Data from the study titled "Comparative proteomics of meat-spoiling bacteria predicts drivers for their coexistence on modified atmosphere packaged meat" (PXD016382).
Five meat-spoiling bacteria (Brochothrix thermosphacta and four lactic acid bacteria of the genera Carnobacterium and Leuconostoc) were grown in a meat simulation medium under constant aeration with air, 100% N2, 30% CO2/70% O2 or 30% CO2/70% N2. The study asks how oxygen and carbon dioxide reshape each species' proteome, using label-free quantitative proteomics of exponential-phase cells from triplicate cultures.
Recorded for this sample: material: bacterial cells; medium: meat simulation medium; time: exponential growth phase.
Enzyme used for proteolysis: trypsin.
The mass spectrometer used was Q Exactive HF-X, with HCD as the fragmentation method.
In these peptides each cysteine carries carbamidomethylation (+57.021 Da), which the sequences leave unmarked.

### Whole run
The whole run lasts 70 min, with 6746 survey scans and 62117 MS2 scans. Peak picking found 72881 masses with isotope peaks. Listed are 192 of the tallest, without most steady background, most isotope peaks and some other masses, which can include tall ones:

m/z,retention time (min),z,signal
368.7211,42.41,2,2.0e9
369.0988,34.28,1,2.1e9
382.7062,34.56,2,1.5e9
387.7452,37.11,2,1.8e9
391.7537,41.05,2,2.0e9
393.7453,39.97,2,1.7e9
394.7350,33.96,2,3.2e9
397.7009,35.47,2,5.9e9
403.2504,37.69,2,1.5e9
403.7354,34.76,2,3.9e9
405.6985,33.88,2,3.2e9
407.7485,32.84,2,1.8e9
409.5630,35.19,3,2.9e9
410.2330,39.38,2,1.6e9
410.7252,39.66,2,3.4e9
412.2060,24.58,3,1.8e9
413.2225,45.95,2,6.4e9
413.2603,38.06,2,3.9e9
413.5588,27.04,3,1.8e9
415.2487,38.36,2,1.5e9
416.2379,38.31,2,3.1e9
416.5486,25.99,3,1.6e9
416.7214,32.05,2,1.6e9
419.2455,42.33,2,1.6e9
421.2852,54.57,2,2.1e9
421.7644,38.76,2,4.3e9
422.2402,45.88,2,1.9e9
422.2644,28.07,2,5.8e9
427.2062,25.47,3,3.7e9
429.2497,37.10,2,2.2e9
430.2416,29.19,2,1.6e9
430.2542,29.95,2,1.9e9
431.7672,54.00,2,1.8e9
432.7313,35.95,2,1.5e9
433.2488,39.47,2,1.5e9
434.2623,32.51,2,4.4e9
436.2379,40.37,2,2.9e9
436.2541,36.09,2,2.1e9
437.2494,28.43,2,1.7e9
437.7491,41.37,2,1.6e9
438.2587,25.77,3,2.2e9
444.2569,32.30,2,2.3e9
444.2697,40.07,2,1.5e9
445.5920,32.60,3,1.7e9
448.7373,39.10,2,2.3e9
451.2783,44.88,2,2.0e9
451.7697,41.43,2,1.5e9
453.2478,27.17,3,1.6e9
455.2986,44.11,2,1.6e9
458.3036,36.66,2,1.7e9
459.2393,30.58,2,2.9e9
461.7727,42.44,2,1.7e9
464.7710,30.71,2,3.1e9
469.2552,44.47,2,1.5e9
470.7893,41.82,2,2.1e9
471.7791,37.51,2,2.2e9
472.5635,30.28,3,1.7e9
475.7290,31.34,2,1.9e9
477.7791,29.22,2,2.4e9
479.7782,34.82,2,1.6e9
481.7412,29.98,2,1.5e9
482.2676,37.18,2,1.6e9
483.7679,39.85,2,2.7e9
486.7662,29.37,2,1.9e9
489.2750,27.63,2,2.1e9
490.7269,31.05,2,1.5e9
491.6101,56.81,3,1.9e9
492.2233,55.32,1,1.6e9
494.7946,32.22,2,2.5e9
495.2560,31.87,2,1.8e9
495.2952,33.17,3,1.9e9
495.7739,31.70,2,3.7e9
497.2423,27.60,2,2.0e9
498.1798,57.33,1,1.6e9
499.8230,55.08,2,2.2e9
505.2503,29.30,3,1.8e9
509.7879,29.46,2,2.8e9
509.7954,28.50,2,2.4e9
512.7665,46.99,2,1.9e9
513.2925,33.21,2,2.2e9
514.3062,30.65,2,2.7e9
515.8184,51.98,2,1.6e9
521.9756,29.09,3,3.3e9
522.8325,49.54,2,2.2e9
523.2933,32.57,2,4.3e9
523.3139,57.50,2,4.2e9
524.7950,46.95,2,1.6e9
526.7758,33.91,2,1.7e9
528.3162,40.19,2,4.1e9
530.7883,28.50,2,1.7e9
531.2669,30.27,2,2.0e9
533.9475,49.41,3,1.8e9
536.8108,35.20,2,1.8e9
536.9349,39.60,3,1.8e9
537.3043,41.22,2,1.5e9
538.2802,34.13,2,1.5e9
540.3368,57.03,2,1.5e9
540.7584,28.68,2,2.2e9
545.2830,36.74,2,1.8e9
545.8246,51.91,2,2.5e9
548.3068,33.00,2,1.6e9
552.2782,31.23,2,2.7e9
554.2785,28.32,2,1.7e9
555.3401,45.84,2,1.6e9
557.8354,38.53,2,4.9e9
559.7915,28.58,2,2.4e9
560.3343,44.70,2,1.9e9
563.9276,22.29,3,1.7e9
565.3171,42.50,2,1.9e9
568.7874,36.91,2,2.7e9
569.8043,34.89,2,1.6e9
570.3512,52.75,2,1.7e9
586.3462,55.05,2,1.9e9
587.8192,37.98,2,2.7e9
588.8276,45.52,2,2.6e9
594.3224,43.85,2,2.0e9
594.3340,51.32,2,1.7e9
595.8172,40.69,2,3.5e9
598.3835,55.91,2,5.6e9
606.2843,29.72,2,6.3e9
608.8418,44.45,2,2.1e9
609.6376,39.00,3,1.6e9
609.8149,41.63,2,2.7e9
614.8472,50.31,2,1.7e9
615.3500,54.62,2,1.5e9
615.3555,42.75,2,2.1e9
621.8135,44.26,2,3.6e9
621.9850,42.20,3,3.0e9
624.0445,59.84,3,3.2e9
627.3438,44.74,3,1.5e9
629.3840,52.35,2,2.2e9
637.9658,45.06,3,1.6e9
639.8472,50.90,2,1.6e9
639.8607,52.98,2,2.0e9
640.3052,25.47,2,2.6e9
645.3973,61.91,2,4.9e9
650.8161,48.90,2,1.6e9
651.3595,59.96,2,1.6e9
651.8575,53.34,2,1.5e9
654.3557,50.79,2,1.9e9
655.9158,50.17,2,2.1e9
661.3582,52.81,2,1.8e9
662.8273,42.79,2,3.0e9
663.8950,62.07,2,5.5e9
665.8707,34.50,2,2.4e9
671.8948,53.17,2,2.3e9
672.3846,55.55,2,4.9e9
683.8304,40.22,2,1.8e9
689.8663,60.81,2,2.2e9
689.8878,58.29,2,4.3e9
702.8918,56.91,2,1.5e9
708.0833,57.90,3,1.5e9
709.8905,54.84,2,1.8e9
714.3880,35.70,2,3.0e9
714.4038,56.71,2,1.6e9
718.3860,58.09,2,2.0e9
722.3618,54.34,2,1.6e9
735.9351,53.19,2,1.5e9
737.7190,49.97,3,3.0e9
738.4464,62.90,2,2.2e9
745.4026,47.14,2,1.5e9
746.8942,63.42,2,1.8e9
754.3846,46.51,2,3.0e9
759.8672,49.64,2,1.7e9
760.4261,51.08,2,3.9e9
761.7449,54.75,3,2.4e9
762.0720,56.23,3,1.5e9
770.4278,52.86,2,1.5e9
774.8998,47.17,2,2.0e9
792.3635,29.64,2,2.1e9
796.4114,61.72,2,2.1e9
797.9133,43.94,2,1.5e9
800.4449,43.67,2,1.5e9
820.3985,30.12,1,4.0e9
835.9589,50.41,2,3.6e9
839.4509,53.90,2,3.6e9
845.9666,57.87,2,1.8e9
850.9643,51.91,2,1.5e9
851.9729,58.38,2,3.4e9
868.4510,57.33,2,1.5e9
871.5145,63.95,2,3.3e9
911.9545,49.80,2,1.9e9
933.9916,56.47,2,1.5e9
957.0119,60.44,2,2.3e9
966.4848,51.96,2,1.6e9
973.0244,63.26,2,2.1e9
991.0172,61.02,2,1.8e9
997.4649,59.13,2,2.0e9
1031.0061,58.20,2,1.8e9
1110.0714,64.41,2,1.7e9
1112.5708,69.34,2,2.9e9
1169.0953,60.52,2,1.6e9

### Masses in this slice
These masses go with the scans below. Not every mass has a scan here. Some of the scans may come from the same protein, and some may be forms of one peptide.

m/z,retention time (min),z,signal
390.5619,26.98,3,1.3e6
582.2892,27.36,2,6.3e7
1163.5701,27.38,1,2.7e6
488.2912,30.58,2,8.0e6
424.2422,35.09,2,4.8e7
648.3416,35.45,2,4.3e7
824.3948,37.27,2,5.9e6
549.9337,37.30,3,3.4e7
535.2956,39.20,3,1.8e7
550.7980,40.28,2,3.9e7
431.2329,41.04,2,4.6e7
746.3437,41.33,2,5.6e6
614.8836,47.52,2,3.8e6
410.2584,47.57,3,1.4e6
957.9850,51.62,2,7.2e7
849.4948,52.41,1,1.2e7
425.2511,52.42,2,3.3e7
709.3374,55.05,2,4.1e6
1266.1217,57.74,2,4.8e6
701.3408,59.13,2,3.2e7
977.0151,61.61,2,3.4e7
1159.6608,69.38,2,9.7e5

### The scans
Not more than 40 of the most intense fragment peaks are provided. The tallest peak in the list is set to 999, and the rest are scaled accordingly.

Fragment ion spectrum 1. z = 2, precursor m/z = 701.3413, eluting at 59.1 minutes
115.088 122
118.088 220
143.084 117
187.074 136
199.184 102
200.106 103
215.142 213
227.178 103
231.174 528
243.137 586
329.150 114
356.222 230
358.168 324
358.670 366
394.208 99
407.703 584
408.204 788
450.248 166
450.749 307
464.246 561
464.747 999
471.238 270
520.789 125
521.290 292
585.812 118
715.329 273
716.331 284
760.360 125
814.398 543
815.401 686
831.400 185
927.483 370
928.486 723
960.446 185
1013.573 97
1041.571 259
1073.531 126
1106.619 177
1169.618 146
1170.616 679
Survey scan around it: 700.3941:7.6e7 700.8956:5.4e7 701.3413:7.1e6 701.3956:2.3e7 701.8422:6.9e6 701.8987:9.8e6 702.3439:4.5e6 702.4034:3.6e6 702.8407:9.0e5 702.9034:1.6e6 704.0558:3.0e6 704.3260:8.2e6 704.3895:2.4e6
Rank 1: AAGELEAFGFMMK
Estimated probability: 0.90
Other contenders: none
Source protein: ATP-dependent DNA helicase (pcrA, A0A7Z8D0C1)
Marked peaks:
a2 115.088
b2 143.084
b3 200.106
b4 329.150
y6 760.360
y7 831.400
y8 960.446
y9 1073.531
Likely co-fragmented peptide: RGDAAPM[Oxidation]VIIELV, 2+, precursor 700.40. Ions: y1 118.088, y2 231.174, b5 471.238, b7 715.329, b8 814.398, b9 927.483, b11 1169.618

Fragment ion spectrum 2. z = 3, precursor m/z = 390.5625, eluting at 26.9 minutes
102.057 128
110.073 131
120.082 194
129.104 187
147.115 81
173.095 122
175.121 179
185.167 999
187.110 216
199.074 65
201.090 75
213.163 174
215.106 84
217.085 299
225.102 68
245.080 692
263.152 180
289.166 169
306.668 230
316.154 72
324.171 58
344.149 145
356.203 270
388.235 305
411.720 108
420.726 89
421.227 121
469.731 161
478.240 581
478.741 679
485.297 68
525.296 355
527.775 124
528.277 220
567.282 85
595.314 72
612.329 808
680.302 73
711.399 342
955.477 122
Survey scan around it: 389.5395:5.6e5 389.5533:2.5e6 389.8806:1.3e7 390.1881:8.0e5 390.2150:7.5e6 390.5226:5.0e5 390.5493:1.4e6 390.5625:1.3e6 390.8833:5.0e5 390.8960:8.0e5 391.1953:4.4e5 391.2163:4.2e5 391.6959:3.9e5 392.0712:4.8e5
Rank 1: AETEKIHLTK
Estimated probability: 0.60
Other contenders: none
Source protein: PTS system mannose/fructose/sorbose family transporter subunit IID (MX635_12645, A0AAW8RFJ0), if the peptide is right
Marked peaks:
imm H 110.073
y1 147.115
a2 173.095
b2 201.090
y8(2+) 485.297

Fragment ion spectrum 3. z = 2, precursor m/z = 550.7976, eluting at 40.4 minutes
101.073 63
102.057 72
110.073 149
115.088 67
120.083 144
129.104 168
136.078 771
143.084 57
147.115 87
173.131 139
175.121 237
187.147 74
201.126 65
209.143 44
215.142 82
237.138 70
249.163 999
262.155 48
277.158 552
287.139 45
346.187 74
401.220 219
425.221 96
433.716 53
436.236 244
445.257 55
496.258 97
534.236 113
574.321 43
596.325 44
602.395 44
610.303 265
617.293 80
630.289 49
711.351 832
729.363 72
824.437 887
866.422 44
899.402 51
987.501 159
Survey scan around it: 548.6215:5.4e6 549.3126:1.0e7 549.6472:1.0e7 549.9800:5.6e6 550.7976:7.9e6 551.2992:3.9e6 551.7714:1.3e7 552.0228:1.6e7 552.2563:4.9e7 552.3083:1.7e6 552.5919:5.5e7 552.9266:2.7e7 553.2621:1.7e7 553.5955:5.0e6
Rank 1: LYITNAYSR
Estimated probability: 0.99
Other contenders: none
Source protein: ATP-dependent DNA helicase (pcrA, A0A7Z8D0C1)
Marked peaks:
imm Y 136.078
y1 175.121
internal IT-CO 187.147
internal IT 215.142
a2 249.163
y2 262.155
b2 277.158
internal TNA 287.139
y3 425.221
y4 496.258
y5 610.303
y6 711.351
y7 824.437
y8 987.501
Likely co-fragmented peptide: AAEKENGATVFGYHVNDPER, 4+, precursor 551.77. Ions: b2 143.084, y3 401.220, y5 630.289, y6 729.363, y7 866.422

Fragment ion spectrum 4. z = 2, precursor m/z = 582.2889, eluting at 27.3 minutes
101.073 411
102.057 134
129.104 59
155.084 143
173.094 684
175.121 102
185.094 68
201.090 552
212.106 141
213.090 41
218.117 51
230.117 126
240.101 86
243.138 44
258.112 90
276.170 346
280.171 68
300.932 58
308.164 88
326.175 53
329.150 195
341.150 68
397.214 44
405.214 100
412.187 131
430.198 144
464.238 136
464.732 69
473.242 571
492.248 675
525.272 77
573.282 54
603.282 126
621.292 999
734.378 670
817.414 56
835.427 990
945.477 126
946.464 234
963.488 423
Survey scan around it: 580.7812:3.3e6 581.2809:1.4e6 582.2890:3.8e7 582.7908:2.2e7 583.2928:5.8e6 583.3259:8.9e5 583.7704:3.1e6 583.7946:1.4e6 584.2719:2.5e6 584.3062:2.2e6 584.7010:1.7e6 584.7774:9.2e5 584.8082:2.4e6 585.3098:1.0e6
Rank 1: AEQTLESETR
Estimated probability: 0.99
Other contenders: none
Source protein: ATP-dependent DNA helicase (pcrA, A0A7Z8D0C1)
Marked peaks:
imm Q 101.073
imm E 102.057
a2 173.094
y1 175.121
b2 201.090
internal QT-H2O 212.106
internal QT 230.117
internal EQ-H2O 240.101
internal LE 243.138
internal EQ 258.112
y2 276.170
b3 329.150
y3 405.214
b4-H2O 412.187
b4 430.198
y8-H2O(2+) 473.242
y4 492.248
b5-H2O 525.272
precursor-H2O(2+) 573.282
y5-H2O 603.282
y5 621.292
y6 734.378
y7-H2O 817.414
y7 835.427
y8-H2O 945.477
y8-NH3 946.464
y8 963.488

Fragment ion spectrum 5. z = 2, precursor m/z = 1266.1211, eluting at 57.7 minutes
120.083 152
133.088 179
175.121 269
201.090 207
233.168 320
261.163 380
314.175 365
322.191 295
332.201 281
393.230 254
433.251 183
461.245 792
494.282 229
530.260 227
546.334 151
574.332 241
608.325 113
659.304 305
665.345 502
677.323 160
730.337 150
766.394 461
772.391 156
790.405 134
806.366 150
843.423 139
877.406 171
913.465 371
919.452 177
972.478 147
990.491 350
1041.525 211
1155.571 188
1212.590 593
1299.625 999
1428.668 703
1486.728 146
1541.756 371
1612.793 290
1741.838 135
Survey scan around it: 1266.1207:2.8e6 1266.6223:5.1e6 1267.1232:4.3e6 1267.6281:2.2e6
Rank 1: FIAEISEEALESGNQFTGNTAFR
Estimated probability: 0.99
Other contenders: none
Source protein: ATP-dependent DNA helicase (pcrA, A0A7Z8D0C1)
Marked peaks:
imm F 120.083
y1 175.121
internal AE 201.090
a2 233.168
b2 261.163
internal IAE 314.175
y2 322.191
b3 332.201
y3 393.230
a4 433.251
b4 461.245
y4 494.282
a5 546.334
b5 574.332
y5 608.325
y6 665.345
y7 766.394
b7-H2O 772.391
b7 790.405
y8 913.465
b8 919.452
b9-H2O 972.478
b9 990.491
y9 1041.525
y10 1155.571
y11 1212.590
y12 1299.625
y13 1428.668
y14 1541.756
y15 1612.793
y16 1741.838

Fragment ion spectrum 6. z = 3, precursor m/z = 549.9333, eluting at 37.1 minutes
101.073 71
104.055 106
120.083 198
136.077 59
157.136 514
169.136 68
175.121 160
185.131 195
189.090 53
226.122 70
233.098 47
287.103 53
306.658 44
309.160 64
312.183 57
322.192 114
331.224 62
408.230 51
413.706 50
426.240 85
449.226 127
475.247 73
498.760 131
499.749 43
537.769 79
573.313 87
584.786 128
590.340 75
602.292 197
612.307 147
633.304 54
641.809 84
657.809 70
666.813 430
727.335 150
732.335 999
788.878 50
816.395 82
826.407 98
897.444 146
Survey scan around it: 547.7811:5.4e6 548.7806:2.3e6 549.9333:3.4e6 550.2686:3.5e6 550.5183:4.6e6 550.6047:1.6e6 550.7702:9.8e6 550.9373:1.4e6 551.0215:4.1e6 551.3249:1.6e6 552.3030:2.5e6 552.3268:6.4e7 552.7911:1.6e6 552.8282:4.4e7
Rank 1: ALMEENELEEERR
Estimated probability: 0.99
Other contenders: none
Source protein: ATP-dependent DNA helicase (pcrA, A0A7Z8D0C1)
Marked peaks:
imm M 104.055
a2 157.136
y1 175.121
b2 185.131
y2 331.224
y8(2+) 537.769
y9(2+) 602.292
y10-H2O(2+) 657.809
y10(2+) 666.813
y11(2+) 732.335
y12(2+) 788.878
Likely co-fragmented peptide: VPGATFQDTNGDVAVDHYHR, 4+, precursor 550.52. Ions: y2 312.183, b5 426.240, y3 475.247, b6 573.313, y4 612.307, y5 727.335, b8 816.395, y6 826.407, y7 897.444

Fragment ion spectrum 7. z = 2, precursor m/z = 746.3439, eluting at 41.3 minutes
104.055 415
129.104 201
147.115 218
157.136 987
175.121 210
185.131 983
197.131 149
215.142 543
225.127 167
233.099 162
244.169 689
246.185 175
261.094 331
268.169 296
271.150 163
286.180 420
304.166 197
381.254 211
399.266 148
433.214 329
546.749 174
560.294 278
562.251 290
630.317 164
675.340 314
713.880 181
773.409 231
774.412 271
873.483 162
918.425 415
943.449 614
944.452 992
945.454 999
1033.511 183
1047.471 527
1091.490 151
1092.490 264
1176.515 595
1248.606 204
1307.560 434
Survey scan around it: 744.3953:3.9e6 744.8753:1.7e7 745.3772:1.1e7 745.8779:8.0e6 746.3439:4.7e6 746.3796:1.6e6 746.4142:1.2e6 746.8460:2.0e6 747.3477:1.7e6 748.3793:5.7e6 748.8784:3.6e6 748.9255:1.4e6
Rank 1: ALMEENELEEER
Estimated probability: 0.99
Other contenders: none
Source protein: ATP-dependent DNA helicase (pcrA, A0A7Z8D0C1)
Marked peaks:
imm M 104.055
a2 157.136
y1 175.121
b2 185.131
y2 304.166
y3 433.214
y4 562.251
y5 675.340
y7 918.425
y8 1047.471
y9 1176.515
y10 1307.560
Likely co-fragmented peptide: AITLM[Oxidation]PSEGPDDVK, 2+, precursor 744.88. Ions: y1 147.115, y2 246.185, b3 286.180, b4 399.266, y6 630.317, y9 943.449

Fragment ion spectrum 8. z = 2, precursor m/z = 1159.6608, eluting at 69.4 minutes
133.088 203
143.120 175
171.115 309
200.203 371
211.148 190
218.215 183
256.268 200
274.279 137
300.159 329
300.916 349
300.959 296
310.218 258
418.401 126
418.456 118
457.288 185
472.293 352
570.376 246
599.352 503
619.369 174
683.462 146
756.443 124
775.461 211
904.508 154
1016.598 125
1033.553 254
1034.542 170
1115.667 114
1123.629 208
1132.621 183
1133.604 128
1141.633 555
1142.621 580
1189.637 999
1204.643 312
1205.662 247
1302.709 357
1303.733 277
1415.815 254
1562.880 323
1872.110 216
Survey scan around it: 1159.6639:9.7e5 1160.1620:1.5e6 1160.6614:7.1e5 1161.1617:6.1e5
Rank 1: GLEFPIVFLIGVEEGVFPLSR
Estimated probability: 0.90
Other contenders: none
Source protein: ATP-dependent DNA helicase (pcrA, A0A7Z8D0C1)
Marked peaks:
a2 143.120
b2 171.115
b3 300.159
internal PIV 310.218
internal FPIV 457.288
y4 472.293
internal PIVFL 570.376
y5 619.369
internal PIVFLI 683.462
b7 756.443
y7 775.461
y8 904.508
b9 1016.598
y9 1033.553
y10 1132.621
y11 1189.637
y12 1302.709
y13 1415.815
y14 1562.880
y17 1872.110

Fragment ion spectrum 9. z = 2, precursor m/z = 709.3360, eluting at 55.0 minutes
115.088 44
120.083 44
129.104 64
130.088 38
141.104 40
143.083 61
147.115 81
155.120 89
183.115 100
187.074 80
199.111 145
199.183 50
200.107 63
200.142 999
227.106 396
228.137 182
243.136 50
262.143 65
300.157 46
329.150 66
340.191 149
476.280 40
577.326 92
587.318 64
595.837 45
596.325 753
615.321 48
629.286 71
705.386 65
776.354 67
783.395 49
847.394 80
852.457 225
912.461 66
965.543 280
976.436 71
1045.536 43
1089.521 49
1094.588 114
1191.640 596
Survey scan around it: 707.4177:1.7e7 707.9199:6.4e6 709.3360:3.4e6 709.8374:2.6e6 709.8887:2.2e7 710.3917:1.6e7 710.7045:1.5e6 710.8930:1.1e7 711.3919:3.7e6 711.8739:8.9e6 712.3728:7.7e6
Rank 1: AAGELEAFGFM[Oxidation]MK
Estimated probability: 0.45
Other contenders: AAGELEAFGFMM[Oxidation]K (0.45)
Source protein: ATP-dependent DNA helicase (pcrA, A0A7Z8D0C1)
Marked peaks (top candidate):
a2 115.088
imm F 120.083
y1-H2O 129.104
y1-NH3 130.088
b2 143.083
y1 147.115
b3 200.107
b4 329.150
y5 629.286
y6 776.354
y7-CH4SO 783.395
y7 847.394
y8 976.436
y9 1089.521
Likely co-fragmented peptide: NIPEIFQTTIDK, 2+, precursor 709.89. Ions: b2 228.137, y2 262.143, y4 476.280, y5 577.326, y6 705.386, y7 852.457, y8 965.543, y9 1094.588, y10 1191.640

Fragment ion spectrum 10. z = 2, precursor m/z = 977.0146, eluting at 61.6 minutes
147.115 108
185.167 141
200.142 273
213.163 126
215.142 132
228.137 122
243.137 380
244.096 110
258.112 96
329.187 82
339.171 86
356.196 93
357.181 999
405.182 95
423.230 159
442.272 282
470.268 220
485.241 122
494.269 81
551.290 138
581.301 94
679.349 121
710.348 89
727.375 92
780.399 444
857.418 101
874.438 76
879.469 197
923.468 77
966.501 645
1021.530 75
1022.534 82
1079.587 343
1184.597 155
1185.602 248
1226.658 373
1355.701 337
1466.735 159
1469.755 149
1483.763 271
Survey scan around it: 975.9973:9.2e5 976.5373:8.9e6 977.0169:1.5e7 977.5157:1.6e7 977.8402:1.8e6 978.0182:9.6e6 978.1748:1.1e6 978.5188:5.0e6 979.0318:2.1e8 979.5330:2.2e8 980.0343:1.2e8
Rank 1: IENIQEFLSVTQQFEK
Estimated probability: 0.99
Other contenders: none
Source protein: ATP-dependent DNA helicase (pcrA, A0A7Z8D0C1)
Marked peaks:
y1 147.115
internal NI-CO 200.142
a2 215.142
internal NI 228.137
b2 243.137
internal EN 244.096
internal QE 258.112
a3 329.187
b3-H2O 339.171
internal NIQ 356.196
b3 357.181
internal QEF 405.182
y3 423.230
a4 442.272
b4 470.268
internal ENIQ 485.241
y4 551.290
b5-NH3 581.301
y5 679.349
b6-NH3 710.348
b6 727.375
y6 780.399
b7-NH3 857.418
b7 874.438
y7 879.469
y8 966.501
y9 1079.587
y10 1226.658
y11 1355.701
y12-NH3 1466.735
y12 1483.763

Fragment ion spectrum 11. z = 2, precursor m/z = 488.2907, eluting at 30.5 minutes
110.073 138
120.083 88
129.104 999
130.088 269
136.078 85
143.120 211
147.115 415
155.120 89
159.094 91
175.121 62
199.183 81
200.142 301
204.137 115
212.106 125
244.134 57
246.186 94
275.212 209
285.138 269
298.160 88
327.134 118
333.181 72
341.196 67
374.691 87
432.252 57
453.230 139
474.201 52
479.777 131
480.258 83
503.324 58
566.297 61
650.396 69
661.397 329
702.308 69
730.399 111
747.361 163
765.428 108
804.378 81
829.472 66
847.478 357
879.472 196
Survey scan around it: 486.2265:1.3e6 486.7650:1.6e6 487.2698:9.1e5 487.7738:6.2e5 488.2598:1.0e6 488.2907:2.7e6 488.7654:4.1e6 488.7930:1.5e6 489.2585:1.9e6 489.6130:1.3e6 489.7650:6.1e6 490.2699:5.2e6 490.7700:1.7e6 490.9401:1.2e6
Rank 1: KWGTGTVVK
Estimated probability: 0.99
Other contenders: none
Source protein: ATP-dependent DNA helicase (pcrA, A0A7Z8D0C1)
Marked peaks:
y1-H2O 129.104
y1-NH3 130.088
y1 147.115
imm W 159.094
y2 246.186
b2-NH3 298.160
precursor-NH3(2+) 479.777
y5 503.324
y7 661.397
b7 730.399
b8 829.472
y8 847.478

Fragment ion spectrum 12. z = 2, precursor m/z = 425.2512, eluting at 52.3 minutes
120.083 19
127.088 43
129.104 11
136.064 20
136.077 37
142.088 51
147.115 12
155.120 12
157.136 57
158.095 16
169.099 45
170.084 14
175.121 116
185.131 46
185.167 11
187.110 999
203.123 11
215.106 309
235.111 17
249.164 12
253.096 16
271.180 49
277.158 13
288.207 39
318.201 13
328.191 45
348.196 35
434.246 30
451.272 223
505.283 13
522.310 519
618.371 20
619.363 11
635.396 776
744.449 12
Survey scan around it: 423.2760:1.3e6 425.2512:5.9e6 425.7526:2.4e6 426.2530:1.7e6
Rank 1: DVLAYLR
Estimated probability: 0.99
Other contenders: none
Source protein: ATP-dependent DNA helicase (pcrA, A0A7Z8D0C1)
Marked peaks:
imm Y 136.077
internal LA-CO 157.136
y1-NH3 158.095
y1 175.121
internal LA 185.131
a2 187.110
b2 215.106
internal AY 235.111
internal YL-CO 249.164
y2-NH3 271.180
internal YL 277.158
y2 288.207
y5(2+) 318.201
b3 328.191
internal LAY 348.196
y3-NH3 434.246
y3 451.272
y4-NH3 505.283
y4 522.310
y5-NH3 618.371
y5 635.396

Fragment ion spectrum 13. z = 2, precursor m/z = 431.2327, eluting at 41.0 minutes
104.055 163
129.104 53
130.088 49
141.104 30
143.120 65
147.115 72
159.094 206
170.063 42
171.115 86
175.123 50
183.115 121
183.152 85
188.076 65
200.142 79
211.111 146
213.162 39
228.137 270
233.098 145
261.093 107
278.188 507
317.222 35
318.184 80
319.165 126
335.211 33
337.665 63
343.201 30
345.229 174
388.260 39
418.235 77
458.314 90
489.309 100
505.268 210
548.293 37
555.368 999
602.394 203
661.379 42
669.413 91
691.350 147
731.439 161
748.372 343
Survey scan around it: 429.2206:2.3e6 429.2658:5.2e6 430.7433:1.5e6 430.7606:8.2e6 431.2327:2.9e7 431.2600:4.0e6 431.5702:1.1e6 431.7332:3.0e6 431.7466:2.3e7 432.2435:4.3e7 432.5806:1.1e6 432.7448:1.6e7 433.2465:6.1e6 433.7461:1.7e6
Rank 1: LGWSVGDK
Estimated probability: 0.99
Other contenders: none
Source protein: ATP-dependent DNA helicase (pcrA, A0A7Z8D0C1)
Marked peaks:
y1-H2O 129.104
y1-NH3 130.088
a2 143.120
y1 147.115
imm W 159.094
b2 171.115
y3 319.165
y6-NH3(2+) 337.665
y4 418.235
y5 505.268
y6 691.350
y7 748.372

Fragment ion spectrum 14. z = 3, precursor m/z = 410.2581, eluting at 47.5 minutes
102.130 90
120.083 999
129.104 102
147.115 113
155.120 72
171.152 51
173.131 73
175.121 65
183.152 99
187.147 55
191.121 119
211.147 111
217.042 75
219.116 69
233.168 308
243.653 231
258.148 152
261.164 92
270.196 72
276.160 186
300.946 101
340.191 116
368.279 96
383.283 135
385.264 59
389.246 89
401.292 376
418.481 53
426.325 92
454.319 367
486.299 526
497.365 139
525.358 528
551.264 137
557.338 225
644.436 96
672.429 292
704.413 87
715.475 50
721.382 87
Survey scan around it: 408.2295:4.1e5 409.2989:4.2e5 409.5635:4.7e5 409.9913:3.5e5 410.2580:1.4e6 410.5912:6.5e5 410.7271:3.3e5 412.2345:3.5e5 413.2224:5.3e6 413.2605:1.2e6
Rank 1: RLLAAFAPIEK
Estimated probability: 0.99
Other contenders: none
Source protein: ATP-dependent DNA helicase (pcrA, A0A7Z8D0C1)
Marked peaks:
imm F 120.083
y1-H2O 129.104
y1 147.115
internal PI-CO 183.152
internal AF-CO 191.121
internal PI 211.147
internal AF 219.116
y4(2+) 243.653
y2-H2O 258.148
b2 270.196
y2 276.160
internal PIE 340.191
b3 383.283
y3 389.246
a4 426.325
b4 454.319
y4 486.299
a5 497.365
b5 525.358
y5 557.338
a6 644.436
b6 672.429
y6 704.413

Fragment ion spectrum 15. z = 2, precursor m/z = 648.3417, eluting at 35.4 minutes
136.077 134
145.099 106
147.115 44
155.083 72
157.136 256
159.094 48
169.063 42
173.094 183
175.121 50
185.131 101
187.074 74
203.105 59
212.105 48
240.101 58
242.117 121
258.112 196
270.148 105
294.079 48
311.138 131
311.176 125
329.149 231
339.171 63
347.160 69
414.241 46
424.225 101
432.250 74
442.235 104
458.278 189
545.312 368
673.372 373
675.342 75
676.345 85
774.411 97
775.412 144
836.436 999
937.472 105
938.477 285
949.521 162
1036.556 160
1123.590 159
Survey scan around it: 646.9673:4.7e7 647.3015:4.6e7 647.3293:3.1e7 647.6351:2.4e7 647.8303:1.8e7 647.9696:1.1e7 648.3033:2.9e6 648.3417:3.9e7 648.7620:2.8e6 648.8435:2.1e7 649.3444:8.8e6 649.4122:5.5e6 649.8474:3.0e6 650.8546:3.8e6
Rank 1: ATSSIYQSPVSR
Estimated probability: 0.99
Other contenders: none
Source protein: ATP-dependent DNA helicase (pcrA, A0A7Z8D0C1)
Marked peaks:
imm Y 136.077
a2 145.099
b2-H2O 155.083
b2 173.094
y1 175.121
b3-H2O 242.117
b4-H2O 329.149
b4 347.160
b5-H2O 442.235
y4 458.278
y5 545.312
y6 673.372
y7 836.436
y8 949.521
y9 1036.556
y10 1123.590
Likely co-fragmented peptide: EGAVYVNDEAVK, 2+, precursor 647.33. Ions: y1 147.115, b2 187.074, b3 258.112, y6 675.342, y7 774.411, y8 937.472

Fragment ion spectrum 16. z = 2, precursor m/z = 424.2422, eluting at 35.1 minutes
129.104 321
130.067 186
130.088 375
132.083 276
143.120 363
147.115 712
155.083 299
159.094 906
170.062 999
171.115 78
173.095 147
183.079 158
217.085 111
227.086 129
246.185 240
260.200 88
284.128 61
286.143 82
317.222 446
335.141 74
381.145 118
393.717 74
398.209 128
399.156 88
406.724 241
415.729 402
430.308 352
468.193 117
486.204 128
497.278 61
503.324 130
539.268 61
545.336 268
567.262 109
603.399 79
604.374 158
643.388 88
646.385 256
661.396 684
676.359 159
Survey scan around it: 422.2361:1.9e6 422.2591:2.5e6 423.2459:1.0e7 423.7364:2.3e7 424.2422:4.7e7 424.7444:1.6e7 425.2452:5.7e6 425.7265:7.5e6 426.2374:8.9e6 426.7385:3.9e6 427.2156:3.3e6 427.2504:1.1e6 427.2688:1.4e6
Relative to scan 11, this peptide measures about 128.10 Da lighter. Recurring here: scan 11's y1, y2, y5 and y7.
Rank 1: WGTGTVVK
Estimated probability: 0.99
Other contenders: none
Source protein: ATP-dependent DNA helicase (pcrA, A0A7Z8D0C1)
Marked peaks:
y1-H2O 129.104
y1-NH3 130.088
y1 147.115
imm W 159.094
y2 246.185
precursor-NH3(2+) 415.729
y5 503.324
y6 604.374
y7-H2O 643.388
y7 661.396

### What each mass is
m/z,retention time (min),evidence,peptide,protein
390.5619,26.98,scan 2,AETEKIHLTK (uncertain),"PTS system mannose/fructose/sorbose family transporter subunit IID (A0AAW8RFJ0), if the peptide is right"
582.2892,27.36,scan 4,AEQTLESETR,pcrA
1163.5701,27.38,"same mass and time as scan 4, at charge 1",AEQTLESETR,pcrA
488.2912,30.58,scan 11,KWGTGTVVK,pcrA
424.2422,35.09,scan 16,WGTGTVVK,pcrA
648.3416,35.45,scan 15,ATSSIYQSPVSR,pcrA
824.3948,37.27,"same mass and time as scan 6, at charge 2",ALMEENELEEERR,pcrA
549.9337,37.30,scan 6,ALMEENELEEERR,pcrA
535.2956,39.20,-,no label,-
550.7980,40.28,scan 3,LYITNAYSR,pcrA
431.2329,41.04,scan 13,LGWSVGDK,pcrA
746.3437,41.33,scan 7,ALMEENELEEER,pcrA
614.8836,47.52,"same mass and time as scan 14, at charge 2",RLLAAFAPIEK,pcrA
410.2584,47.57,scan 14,RLLAAFAPIEK,pcrA
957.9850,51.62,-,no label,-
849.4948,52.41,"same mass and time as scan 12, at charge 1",DVLAYLR,pcrA
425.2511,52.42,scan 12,DVLAYLR,pcrA
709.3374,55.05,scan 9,AAGELEAFGFM[Oxidation]MK (site uncertain),pcrA
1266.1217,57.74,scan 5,FIAEISEEALESGNQFTGNTAFR,pcrA
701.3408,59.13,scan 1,AAGELEAFGFMMK,pcrA
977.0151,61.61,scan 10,IENIQEFLSVTQQFEK,pcrA
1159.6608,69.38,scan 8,GLEFPIVFLIGVEEGVFPLSR,pcrA

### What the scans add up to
- Scans 1, 3, 4, 5, 6, 7, 8, 9, 10, 11, 12, 13, 14, 15 and 16: 14 peptides of ATP-dependent DNA helicase (pcrA, A0A7Z8D0C1). These scans cover residues 393-399, 456-468, 498-523, 565-598, 611-619, 633-655, 669-680, 689-696, 701-709 and 730-740 of its 741 residues.